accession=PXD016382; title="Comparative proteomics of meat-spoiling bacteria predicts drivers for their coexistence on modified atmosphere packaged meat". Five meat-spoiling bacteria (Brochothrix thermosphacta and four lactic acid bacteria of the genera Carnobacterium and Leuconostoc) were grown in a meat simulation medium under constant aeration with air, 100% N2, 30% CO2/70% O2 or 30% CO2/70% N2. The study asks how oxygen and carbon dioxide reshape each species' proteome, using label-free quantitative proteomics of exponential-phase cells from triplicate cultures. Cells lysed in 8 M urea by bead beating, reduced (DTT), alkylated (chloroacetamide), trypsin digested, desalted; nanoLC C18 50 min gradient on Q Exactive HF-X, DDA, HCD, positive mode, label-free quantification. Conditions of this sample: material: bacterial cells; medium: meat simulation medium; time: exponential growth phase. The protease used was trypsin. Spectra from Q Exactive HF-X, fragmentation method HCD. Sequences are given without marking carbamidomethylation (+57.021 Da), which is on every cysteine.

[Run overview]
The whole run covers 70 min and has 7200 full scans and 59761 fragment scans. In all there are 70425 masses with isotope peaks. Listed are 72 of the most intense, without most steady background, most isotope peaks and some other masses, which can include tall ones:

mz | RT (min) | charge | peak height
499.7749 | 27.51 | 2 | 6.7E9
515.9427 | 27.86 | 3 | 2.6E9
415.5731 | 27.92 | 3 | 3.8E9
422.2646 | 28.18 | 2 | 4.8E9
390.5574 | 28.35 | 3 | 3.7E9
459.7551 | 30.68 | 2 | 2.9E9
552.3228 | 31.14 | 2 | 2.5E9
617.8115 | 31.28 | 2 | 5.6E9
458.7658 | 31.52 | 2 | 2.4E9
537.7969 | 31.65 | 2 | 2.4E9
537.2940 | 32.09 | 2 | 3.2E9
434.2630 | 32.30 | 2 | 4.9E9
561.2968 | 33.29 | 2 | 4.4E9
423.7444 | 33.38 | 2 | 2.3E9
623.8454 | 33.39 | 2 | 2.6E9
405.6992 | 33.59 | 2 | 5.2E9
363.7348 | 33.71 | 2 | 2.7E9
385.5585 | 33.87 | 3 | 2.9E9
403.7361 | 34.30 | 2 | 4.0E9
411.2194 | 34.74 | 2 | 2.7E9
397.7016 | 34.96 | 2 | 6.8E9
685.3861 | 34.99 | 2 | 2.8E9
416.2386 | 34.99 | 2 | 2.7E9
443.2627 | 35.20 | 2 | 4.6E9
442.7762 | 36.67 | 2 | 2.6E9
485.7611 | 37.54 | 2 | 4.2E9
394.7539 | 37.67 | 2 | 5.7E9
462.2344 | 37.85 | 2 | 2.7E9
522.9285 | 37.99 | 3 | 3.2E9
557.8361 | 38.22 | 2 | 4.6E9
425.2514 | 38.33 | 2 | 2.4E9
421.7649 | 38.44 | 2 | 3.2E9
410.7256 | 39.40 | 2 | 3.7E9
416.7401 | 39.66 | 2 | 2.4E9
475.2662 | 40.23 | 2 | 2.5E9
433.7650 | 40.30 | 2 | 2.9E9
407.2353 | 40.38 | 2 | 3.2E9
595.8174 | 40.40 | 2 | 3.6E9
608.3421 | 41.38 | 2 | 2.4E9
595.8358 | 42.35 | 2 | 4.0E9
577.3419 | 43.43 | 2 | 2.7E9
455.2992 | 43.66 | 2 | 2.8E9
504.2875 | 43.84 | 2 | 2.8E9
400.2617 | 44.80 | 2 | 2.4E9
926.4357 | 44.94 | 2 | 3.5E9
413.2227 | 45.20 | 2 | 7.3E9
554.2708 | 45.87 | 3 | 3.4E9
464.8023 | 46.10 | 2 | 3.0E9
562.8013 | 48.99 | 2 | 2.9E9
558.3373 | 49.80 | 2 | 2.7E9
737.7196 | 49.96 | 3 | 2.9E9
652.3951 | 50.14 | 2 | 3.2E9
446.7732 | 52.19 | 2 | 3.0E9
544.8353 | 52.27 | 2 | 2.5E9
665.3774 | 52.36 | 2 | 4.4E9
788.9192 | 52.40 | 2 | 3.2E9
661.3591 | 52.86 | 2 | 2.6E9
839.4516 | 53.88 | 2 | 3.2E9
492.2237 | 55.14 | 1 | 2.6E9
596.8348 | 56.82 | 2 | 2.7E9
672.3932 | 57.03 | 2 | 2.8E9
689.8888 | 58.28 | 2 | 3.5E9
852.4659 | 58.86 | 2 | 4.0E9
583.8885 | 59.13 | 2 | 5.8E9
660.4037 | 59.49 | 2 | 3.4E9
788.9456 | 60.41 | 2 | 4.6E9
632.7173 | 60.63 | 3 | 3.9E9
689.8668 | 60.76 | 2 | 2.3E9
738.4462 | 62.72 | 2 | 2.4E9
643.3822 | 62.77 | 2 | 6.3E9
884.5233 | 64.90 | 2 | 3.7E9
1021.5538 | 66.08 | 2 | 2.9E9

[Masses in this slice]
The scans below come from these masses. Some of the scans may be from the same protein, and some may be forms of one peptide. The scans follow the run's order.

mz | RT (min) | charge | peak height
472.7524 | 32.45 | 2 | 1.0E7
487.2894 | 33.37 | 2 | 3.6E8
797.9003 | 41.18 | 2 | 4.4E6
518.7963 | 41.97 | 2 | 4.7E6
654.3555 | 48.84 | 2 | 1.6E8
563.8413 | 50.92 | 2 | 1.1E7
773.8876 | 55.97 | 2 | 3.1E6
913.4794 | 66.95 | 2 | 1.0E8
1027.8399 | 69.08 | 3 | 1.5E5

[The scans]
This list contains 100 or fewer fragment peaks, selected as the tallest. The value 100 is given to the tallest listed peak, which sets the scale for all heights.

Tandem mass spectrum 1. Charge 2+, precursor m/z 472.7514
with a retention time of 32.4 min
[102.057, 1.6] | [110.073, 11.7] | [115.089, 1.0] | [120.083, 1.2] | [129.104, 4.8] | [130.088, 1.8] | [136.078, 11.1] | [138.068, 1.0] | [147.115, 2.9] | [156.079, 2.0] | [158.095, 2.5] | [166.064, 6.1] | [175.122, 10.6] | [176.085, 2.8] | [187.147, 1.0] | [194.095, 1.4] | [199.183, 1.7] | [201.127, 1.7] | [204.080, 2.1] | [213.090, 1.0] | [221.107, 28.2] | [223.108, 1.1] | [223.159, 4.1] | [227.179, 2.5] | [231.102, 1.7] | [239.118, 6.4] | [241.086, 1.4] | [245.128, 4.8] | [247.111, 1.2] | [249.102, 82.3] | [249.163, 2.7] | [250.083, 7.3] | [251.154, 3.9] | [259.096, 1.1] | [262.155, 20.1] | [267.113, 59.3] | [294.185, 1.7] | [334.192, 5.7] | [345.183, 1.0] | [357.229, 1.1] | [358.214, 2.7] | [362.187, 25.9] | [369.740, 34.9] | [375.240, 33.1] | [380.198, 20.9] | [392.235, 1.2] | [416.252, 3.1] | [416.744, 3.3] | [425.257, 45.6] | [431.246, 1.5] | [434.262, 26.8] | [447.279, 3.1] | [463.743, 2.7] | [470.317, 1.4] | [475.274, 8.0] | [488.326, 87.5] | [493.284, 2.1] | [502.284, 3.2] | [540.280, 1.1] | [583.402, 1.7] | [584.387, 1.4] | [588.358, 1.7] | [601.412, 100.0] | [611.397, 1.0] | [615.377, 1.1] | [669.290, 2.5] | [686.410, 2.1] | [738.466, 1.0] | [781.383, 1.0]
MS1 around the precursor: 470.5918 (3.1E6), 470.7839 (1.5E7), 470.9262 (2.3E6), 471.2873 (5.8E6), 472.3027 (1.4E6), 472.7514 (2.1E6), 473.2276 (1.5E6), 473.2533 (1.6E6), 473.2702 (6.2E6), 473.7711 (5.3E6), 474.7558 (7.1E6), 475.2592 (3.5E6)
Candidates:
* EEALAHFK: 0.90
From: Tagatose 1,6-diphosphate aldolase (lacD, A0A1D2LMW7)
Labelled peaks:
  147.115 y1
  294.185 y2
  431.246 y3
  502.284 y4
  686.410 y6
  259.096 b2
  129.104 y1-18
  130.088 y1-17
  241.086 b2-18
  102.057 a1
  231.102 a2
  463.743 p-18^2
  110.073 immonium H
  120.083 immonium F

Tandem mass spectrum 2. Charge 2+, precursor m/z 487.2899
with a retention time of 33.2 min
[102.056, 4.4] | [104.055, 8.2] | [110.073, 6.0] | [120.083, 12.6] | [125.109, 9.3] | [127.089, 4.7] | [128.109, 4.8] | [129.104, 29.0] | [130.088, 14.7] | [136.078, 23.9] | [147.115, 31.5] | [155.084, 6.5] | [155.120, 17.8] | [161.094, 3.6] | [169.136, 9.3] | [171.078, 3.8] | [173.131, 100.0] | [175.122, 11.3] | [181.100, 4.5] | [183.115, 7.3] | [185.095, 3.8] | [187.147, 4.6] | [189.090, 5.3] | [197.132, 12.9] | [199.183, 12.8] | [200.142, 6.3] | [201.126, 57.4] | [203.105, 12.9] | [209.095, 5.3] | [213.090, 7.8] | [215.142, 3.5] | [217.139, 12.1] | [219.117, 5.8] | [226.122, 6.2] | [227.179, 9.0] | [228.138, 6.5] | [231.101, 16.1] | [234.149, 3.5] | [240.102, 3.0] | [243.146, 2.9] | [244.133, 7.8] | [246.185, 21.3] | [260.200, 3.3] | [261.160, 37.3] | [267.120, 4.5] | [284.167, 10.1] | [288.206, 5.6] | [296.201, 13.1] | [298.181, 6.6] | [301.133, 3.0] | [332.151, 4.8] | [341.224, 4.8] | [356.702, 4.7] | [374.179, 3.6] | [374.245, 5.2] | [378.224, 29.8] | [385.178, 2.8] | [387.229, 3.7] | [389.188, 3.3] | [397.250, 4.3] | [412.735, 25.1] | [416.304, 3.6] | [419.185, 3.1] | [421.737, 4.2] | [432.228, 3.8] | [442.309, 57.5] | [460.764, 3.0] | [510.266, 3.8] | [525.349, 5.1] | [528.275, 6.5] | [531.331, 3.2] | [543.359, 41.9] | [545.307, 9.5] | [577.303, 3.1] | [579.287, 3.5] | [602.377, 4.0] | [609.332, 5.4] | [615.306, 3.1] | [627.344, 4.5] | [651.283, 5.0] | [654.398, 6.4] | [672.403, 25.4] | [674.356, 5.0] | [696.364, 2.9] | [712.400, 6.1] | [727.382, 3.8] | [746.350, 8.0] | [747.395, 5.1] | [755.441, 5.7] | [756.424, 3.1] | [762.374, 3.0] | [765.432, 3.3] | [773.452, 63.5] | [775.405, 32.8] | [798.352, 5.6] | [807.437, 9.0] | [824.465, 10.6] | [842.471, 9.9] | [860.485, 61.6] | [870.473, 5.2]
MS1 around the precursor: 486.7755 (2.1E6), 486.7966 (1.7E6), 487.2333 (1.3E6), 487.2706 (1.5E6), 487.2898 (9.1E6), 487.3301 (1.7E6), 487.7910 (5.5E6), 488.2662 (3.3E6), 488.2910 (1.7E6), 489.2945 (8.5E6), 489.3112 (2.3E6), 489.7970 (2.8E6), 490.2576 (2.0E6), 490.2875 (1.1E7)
Candidates:
* LSTETPVVK: 0.99
From: Cell division protein (gpsB, A0A1D2KLB5)
Labelled peaks:
  147.115 y1
  246.185 y2
  442.309 y4
  543.359 y5
  672.403 y6
  773.452 y7
  387.229 y7^2
  860.485 y8
  201.126 b2
  129.104 y1-18
  130.088 y1-17
  525.349 y5-18
  654.398 y6-18
  755.441 y7-18
  756.424 y7-17
  378.224 y7-18^2
  842.471 y8-18
  421.737 y8-18^2
  183.115 b2-18
  284.167 b3-18
  173.131 a2
  161.094 internal-ST-28
  169.136 internal-PV-28
  171.078 internal-ST-18
  189.090 internal-ST
  197.132 internal-PV
  203.105 internal-TE-28
  213.090 internal-TE-18
  231.101 internal-TE
  296.201 internal-PVV
  298.181 internal-TPV
  332.151 internal-TET
  397.250 internal-TPVV
  419.185 internal-STET
  102.056 immonium E

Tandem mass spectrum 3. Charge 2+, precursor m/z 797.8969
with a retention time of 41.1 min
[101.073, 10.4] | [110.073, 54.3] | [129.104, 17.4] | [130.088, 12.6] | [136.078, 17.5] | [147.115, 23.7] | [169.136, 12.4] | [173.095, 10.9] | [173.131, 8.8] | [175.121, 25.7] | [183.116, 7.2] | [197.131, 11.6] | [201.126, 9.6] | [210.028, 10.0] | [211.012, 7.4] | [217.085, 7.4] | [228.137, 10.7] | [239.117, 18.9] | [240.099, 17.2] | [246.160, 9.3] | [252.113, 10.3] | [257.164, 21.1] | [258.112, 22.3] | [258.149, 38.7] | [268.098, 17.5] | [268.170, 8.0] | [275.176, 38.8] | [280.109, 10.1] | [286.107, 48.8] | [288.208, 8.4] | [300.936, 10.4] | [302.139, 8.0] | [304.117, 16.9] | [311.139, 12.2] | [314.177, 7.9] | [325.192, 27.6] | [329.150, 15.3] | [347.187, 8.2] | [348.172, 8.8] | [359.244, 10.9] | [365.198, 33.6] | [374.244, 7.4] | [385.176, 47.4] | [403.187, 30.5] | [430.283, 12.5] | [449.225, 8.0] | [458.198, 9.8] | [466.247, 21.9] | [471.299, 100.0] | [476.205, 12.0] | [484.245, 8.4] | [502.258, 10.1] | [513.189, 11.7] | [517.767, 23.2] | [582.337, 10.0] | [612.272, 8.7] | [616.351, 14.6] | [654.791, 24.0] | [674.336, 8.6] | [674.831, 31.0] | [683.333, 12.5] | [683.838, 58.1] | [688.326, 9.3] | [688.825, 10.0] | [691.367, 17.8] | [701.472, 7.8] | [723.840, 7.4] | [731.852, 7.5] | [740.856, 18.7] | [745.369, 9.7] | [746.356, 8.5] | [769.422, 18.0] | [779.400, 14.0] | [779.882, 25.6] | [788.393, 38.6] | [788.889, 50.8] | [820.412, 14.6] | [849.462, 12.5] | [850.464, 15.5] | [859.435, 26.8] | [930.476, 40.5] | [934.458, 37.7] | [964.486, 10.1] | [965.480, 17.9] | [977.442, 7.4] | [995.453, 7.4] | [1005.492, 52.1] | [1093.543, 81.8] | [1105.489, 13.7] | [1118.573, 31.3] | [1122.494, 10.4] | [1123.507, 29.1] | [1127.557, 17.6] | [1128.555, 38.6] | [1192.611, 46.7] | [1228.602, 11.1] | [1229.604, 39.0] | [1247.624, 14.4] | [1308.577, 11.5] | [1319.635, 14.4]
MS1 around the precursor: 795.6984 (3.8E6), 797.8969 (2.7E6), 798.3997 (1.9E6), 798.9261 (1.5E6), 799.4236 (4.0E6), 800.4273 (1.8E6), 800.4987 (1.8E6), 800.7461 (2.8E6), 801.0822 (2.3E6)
Candidates:
* DSTVVYANEGEAIAR: 0.90
From: Tagatose 1,6-diphosphate aldolase (lacD, A0A1D2LMW7)
Labelled peaks:
  175.121 y1
  246.160 y2
  359.244 y3
  430.283 y4
  616.351 y6
  859.435 y8
  930.476 y9
  1093.543 y10
  1192.611 y11
  304.117 b3
  403.187 b4
  502.258 b5
  286.107 b3-18
  385.176 b4-18
  484.245 b5-18
  788.889 p-18^2
  240.099 internal-GEA-18
  258.112 internal-GEA
  314.177 internal-EAI
  136.078 immonium Y
Probable second peptide in the scan: SSTAELANETCAAIR (2+, m/z 797.39): y2 288.208, b5 476.205, y6 691.367, y7 820.412, y8 934.458, y9 1005.492, y10 1118.573, y11 1247.624

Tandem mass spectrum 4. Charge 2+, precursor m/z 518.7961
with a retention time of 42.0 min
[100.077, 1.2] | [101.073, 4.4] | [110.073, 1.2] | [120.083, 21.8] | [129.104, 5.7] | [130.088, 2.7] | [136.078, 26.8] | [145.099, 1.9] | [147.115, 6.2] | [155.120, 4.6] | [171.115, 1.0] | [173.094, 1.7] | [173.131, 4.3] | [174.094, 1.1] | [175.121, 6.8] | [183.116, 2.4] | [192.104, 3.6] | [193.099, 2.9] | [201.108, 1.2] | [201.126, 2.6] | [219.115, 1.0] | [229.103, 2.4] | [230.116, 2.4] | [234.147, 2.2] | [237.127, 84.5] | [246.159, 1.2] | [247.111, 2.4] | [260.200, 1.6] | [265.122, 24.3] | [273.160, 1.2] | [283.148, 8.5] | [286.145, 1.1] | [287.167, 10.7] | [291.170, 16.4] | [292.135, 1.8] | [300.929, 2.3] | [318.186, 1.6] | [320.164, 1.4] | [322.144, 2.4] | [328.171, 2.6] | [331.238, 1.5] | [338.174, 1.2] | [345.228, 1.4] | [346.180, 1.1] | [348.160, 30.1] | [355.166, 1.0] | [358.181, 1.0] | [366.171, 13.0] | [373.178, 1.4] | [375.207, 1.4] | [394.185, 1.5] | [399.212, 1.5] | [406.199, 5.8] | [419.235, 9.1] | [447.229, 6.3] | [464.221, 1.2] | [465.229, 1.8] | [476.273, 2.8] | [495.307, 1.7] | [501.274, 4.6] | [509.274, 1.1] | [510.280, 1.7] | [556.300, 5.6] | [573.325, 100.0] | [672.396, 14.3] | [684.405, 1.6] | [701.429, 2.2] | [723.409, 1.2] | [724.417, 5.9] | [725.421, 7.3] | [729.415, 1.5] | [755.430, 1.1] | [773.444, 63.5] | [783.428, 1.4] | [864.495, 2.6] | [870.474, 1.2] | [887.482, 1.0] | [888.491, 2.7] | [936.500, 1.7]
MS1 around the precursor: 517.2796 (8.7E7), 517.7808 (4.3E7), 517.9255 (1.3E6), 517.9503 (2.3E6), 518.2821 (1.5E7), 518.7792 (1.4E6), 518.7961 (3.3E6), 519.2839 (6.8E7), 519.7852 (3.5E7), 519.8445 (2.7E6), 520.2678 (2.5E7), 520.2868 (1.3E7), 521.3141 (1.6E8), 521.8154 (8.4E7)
Candidates:
* ATYQVDVLK: 0.90
From: Tagatose 1,6-diphosphate aldolase (lacD, A0A1D2LMW7)
Labelled peaks:
  147.115 y1
  260.200 y2
  701.429 y6
  864.495 y7
  173.094 b2
  464.221 b4
  129.104 y1-18
  130.088 y1-17
  684.405 y6-17
  145.099 a2
  510.280 p-17^2
  101.073 immonium Q
  136.078 immonium Y

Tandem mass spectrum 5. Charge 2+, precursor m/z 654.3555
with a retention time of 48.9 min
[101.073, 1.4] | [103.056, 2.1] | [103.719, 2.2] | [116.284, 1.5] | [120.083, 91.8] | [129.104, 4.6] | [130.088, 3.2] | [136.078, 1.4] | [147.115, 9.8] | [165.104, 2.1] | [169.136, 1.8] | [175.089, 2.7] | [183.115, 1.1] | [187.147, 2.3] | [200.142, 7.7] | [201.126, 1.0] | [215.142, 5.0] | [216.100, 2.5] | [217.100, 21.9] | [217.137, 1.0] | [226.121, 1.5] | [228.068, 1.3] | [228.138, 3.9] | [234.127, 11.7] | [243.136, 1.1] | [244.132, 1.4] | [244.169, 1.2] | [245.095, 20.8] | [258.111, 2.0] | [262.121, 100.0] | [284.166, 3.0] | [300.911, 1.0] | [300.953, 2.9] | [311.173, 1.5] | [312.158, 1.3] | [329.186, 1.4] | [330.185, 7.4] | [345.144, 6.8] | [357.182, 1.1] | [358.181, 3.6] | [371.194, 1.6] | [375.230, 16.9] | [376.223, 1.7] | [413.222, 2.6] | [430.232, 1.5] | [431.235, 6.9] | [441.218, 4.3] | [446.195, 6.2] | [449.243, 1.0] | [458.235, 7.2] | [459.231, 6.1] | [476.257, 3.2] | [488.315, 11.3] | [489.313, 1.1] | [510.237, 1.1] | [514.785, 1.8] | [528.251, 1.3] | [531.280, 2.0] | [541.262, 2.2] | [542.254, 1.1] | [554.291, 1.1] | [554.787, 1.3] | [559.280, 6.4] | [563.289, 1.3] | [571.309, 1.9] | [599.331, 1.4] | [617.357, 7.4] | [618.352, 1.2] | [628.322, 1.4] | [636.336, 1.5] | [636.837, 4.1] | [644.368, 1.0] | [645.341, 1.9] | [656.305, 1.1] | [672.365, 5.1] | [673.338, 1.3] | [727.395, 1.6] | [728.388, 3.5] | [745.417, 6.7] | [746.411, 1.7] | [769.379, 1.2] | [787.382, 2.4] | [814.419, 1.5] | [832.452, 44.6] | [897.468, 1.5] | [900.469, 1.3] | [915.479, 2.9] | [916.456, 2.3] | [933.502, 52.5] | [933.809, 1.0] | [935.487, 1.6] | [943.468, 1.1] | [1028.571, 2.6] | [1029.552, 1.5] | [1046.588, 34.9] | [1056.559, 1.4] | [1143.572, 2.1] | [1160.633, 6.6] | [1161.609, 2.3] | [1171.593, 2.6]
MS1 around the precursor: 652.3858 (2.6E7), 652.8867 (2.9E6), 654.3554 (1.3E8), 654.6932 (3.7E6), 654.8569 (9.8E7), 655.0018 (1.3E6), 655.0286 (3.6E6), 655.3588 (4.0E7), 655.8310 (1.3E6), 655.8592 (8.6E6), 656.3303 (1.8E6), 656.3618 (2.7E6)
Candidates:
* FNLTSQEILDK: 0.99
From: Cell division protein (gpsB, A0A1D2KLB5)
Labelled peaks:
  147.115 y1
  375.230 y3
  488.315 y4
  617.357 y5
  745.417 y6
  832.452 y7
  933.502 y8
  1046.588 y9
  1160.633 y10
  262.121 b2
  476.257 b4
  563.289 b5
  129.104 y1-18
  130.088 y1-17
  244.132 y2-18
  728.388 y6-17
  1028.571 y9-18
  1029.552 y9-17
  245.095 b2-17
  358.181 b3-17
  459.231 b4-17
  673.338 b6-18
  916.456 b8-17
  234.127 a2
  187.147 internal-LT-28
  200.142 internal-NL-28
  215.142 internal-LT
  216.100 internal-SQ
  228.138 internal-NL
  243.136 internal-EI
  258.111 internal-QE
  311.173 internal-NLT-18
  329.186 internal-NLT
  345.144 internal-SQE
  430.232 internal-LTSQ
  446.195 internal-TSQE
  101.073 immonium Q
  120.083 immonium F

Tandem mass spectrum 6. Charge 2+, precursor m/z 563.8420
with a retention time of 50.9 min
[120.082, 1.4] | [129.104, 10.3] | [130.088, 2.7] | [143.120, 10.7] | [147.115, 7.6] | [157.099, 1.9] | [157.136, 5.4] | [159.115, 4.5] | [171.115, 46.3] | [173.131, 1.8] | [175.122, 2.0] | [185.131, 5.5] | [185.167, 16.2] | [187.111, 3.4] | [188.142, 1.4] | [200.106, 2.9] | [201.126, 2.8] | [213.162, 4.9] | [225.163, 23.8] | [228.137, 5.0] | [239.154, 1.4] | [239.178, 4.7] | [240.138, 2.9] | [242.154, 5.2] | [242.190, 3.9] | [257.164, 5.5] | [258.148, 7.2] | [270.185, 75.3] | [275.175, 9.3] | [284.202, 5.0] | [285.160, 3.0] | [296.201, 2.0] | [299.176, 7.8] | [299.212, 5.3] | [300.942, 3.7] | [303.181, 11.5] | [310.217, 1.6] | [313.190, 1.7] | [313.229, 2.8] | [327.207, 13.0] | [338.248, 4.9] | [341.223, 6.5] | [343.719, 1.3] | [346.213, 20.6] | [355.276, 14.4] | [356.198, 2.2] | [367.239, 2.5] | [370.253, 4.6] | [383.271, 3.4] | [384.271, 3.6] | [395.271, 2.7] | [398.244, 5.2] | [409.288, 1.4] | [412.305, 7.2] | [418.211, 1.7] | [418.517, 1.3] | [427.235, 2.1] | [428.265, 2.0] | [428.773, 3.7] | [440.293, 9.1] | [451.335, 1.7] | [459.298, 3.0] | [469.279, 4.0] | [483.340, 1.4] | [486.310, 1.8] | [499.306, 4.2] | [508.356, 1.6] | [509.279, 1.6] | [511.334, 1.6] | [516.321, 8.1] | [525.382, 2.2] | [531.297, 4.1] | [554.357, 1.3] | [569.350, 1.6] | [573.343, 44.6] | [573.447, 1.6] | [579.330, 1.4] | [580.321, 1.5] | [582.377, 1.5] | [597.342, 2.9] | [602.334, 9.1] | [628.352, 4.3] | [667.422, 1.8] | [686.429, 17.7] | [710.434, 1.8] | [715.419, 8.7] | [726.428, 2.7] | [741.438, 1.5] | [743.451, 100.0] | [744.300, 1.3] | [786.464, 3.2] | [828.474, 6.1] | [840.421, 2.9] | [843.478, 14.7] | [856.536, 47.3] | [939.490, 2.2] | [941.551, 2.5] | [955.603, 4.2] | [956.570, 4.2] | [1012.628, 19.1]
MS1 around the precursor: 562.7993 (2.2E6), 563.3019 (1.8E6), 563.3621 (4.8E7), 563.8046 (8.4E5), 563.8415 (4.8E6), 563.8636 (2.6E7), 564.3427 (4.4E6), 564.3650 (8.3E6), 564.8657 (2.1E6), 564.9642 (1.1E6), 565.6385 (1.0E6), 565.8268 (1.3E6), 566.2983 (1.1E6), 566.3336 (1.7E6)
Candidates:
* GIIGALAIDQR: 0.99
From: Tagatose 1,6-diphosphate aldolase (lacD, A0A1D2LMW7)
Labelled peaks:
  175.122 y1
  303.181 y2
  418.211 y3
  531.297 y4
  602.334 y5
  715.419 y6
  786.464 y7
  843.478 y8
  956.570 y9
  171.115 b2
  284.202 b3
  341.223 b4
  143.120 a2
  313.229 a4
Probable second peptide in the scan: IGVIGLGGIAQK (2+, m/z 563.36): y1 147.115, b3 270.185, y2 275.175, y3 346.213, b4 383.271, b5 440.293, y4 459.298, y5 516.321, y6 573.343, b8 667.422, y7 686.429, y8 743.451, y9 856.536, y10 955.603, y11 1012.628

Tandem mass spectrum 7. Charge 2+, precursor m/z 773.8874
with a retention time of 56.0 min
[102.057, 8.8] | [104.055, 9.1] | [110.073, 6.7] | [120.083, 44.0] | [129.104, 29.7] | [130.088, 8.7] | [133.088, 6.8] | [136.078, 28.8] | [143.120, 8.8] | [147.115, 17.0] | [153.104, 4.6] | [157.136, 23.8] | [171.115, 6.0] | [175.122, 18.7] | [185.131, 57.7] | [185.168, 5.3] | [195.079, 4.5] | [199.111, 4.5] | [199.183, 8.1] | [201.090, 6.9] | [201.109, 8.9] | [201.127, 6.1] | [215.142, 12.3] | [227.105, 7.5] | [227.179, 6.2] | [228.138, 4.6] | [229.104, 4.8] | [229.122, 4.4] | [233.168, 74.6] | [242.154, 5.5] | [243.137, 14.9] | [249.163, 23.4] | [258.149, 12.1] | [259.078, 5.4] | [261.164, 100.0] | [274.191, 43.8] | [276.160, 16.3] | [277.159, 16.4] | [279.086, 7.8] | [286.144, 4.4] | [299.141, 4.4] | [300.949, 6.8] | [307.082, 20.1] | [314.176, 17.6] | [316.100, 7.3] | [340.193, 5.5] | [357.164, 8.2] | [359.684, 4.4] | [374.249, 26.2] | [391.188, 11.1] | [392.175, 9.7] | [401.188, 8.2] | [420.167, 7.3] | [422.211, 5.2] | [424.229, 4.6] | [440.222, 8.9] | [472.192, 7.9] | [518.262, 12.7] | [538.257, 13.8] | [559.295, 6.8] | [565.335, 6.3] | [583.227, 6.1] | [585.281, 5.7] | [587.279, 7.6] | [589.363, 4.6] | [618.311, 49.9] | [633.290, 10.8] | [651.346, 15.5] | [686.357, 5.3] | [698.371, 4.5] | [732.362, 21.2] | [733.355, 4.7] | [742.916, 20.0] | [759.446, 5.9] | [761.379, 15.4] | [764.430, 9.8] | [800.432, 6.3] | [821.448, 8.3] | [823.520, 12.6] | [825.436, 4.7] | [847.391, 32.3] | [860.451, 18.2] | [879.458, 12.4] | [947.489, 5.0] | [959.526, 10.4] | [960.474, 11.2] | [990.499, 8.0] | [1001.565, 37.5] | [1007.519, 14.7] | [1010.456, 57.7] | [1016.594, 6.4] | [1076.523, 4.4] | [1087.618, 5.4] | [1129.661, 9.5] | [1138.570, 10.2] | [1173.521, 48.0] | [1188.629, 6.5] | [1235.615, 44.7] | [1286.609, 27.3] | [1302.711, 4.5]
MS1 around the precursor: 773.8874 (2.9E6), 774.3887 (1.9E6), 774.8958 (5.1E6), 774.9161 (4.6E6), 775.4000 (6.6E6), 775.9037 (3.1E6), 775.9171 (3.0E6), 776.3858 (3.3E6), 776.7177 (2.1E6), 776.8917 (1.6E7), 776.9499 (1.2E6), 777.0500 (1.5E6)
Candidates:
* FLLYYDVDEDVR: 0.99
From: Tagatose 1,6-diphosphate aldolase (lacD, A0A1D2LMW7)
Labelled peaks:
  175.122 y1
  274.191 y2
  518.262 y4
  633.290 y5
  732.362 y6
  847.391 y7
  1010.456 y8
  1173.521 y9
  1286.609 y10
  261.164 b2
  374.249 b3
  233.168 a2
  440.222 internal-LYY
  102.057 immonium E
  120.083 immonium F
  136.078 immonium Y

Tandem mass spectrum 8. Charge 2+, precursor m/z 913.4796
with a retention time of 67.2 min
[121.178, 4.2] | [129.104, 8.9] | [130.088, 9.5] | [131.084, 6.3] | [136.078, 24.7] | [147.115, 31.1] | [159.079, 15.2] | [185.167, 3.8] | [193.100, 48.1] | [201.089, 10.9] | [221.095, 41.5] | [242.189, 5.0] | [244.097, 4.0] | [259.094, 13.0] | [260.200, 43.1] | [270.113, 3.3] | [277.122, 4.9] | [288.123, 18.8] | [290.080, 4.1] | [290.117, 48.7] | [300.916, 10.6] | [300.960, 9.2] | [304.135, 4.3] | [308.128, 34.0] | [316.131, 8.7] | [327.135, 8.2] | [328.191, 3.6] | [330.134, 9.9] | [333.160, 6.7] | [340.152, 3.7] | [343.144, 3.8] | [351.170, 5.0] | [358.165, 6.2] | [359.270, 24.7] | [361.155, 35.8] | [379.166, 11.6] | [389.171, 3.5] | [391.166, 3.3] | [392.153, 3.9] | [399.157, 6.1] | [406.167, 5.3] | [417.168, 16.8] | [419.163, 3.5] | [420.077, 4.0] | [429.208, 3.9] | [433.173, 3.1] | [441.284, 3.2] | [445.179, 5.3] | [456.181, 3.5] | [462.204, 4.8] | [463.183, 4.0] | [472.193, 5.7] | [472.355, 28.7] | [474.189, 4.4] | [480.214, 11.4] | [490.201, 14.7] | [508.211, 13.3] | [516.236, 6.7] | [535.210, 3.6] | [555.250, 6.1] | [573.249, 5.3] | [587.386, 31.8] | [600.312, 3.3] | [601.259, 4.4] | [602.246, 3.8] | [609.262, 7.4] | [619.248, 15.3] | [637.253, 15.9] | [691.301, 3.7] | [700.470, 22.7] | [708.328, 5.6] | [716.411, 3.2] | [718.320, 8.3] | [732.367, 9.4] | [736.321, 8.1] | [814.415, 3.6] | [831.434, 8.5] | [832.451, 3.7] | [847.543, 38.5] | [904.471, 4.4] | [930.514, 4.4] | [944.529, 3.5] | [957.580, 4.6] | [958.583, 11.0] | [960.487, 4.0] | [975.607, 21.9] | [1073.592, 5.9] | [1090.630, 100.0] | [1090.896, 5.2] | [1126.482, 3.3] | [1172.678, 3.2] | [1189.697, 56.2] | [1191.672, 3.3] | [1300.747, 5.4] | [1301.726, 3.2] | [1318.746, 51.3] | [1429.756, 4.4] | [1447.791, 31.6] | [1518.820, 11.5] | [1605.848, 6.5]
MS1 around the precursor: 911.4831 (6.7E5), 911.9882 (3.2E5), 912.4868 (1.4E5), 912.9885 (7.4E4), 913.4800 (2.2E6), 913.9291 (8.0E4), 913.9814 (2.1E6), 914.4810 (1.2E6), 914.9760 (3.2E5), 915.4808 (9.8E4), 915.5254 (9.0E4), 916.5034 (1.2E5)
Candidates:
* GYSAEEVDQFLDLVIK: 0.99
From: Cell division protein (gpsB, A0A1D2KLB5)
Labelled peaks:
  147.115 y1
  260.200 y2
  359.270 y3
  472.355 y4
  587.386 y5
  700.470 y6
  847.543 y7
  975.607 y8
  1090.630 y9
  1189.697 y10
  1318.746 y11
  1447.791 y12
  1518.820 y13
  1605.848 y14
  221.095 b2
  308.128 b3
  379.166 b4
  508.211 b5
  637.253 b6
  736.321 b7
  1126.482 b10
  129.104 y1-18
  130.088 y1-17
  242.189 y2-18
  958.583 y8-17
  1172.678 y10-17
  1301.726 y11-17
  290.117 b3-18
  361.155 b4-18
  490.201 b5-18
  619.248 b6-18
  718.320 b7-18
  193.100 a2
  351.170 a4
  480.214 a5
  609.262 a6
  708.328 a7
  904.471 p-18^2
  131.084 internal-SA-28
  159.079 internal-SA
  201.089 internal-AE
  244.097 internal-DQ
  259.094 internal-EE
  270.113 internal-SAE-18
  288.123 internal-SAE
  328.191 internal-DLV
  330.134 internal-AEE
  340.152 internal-EEV-18
  358.165 internal-EEV
  391.166 internal-DQF
  417.168 internal-SAEE
  136.078 immonium Y

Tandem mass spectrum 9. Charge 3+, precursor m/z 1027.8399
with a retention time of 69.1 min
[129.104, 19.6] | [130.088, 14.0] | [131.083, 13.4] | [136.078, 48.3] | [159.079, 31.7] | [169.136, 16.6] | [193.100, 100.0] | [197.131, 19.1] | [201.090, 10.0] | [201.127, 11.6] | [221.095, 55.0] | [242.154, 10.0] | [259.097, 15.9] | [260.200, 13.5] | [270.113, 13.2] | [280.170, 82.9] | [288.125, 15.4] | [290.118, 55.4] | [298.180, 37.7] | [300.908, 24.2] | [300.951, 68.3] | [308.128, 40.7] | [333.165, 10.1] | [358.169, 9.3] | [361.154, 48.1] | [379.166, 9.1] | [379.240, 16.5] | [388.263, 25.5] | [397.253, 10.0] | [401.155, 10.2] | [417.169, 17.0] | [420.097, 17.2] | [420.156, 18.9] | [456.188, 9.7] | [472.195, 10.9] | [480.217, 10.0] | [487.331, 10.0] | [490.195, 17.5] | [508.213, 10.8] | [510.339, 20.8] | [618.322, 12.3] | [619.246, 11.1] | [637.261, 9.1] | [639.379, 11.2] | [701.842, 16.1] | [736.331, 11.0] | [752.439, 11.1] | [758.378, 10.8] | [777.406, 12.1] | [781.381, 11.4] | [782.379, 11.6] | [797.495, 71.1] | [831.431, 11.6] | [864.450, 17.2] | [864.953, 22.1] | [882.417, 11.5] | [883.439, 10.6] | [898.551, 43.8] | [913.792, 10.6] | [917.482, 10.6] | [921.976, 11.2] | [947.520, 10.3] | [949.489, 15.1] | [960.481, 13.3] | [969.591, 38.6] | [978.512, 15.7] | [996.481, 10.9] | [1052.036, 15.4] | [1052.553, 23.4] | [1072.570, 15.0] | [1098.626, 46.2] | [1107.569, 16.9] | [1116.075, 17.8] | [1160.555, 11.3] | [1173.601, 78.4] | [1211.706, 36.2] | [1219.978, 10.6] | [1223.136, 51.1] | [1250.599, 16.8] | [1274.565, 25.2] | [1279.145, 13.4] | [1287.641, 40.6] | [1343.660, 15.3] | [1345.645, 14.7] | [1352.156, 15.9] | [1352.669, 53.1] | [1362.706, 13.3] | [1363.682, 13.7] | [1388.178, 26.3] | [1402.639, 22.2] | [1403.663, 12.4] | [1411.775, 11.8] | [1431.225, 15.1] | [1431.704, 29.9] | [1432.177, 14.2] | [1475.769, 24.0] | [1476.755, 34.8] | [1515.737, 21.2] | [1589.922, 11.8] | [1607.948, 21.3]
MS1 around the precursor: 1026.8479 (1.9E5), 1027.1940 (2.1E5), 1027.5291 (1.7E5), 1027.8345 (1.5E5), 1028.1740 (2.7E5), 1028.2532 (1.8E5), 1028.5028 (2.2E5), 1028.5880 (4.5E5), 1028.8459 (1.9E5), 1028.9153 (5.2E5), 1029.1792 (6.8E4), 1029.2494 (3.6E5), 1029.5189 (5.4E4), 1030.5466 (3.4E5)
Compared with scan 8, the neutral mass is about 1255.55 Da heavier. Recurring here: that scan's b2, b3, b4, b5, b6, b7 and y2. Shifted by that mass: scan 8's y1 to 1402.639 (y11 here).
Candidates:
* GYSAEEVDQFLDLVIKDYNTYNDEIK: 0.99
From: Cell division protein (gpsB, A0A1D2KLB5)
Labelled peaks:
  260.200 y2
  618.322 y5
  781.381 y6
  882.417 y7
  996.481 y8
  1274.565 y10
  1402.639 y11
  701.842 y11^2
  1515.737 y12
  758.378 y12^2
  864.450 y14^2
  921.976 y15^2
  978.512 y16^2
  1052.036 y17^2
  1116.075 y18^2
  1173.601 y19^2
  1223.136 y20^2
  1287.641 y21^2
  1352.156 y22^2
  1431.225 y24^2
  221.095 b2
  308.128 b3
  379.166 b4
  508.213 b5
  637.261 b6
  736.331 b7
  129.104 y1-18
  130.088 y1-17
  1107.569 y18-17^2
  1279.145 y21-17^2
  1343.660 y22-17^2
  290.118 b3-18
  361.154 b4-18
  490.195 b5-18
  619.246 b6-18
  193.100 a2
  480.217 a5
  270.113 internal-SAE-18
  288.125 internal-SAE
  417.169 internal-SAEE
  136.078 immonium Y
  782.379 y6 iso1
  864.953 y14^2 iso1

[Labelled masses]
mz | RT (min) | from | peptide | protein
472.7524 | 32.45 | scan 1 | EEALAHFK | lacD
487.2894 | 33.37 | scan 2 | LSTETPVVK | gpsB
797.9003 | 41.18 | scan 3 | DSTVVYANEGEAIAR | lacD
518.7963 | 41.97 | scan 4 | ATYQVDVLK | lacD
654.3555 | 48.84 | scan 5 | FNLTSQEILDK | gpsB
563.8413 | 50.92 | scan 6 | GIIGALAIDQR | lacD
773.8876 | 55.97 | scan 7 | FLLYYDVDEDVR | lacD
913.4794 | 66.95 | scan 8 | GYSAEEVDQFLDLVIK | gpsB
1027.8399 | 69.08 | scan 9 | GYSAEEVDQFLDLVIKDYNTYNDEIK | gpsB

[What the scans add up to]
- Scans 1, 3, 4, 6 and 7: 5 peptides of Tagatose 1,6-diphosphate aldolase (lacD, A0A1D2LMW7). These scans cover residues 17-27, 122-133, 193-201, 223-230 and 278-292 of its 319 residues.
- Scans 2, 5, 8 and 9: 4 peptides of Cell division protein (gpsB, A0A1D2KLB5). These scans cover residues 6-16, 24-49 and 62-70 of its 104 residues.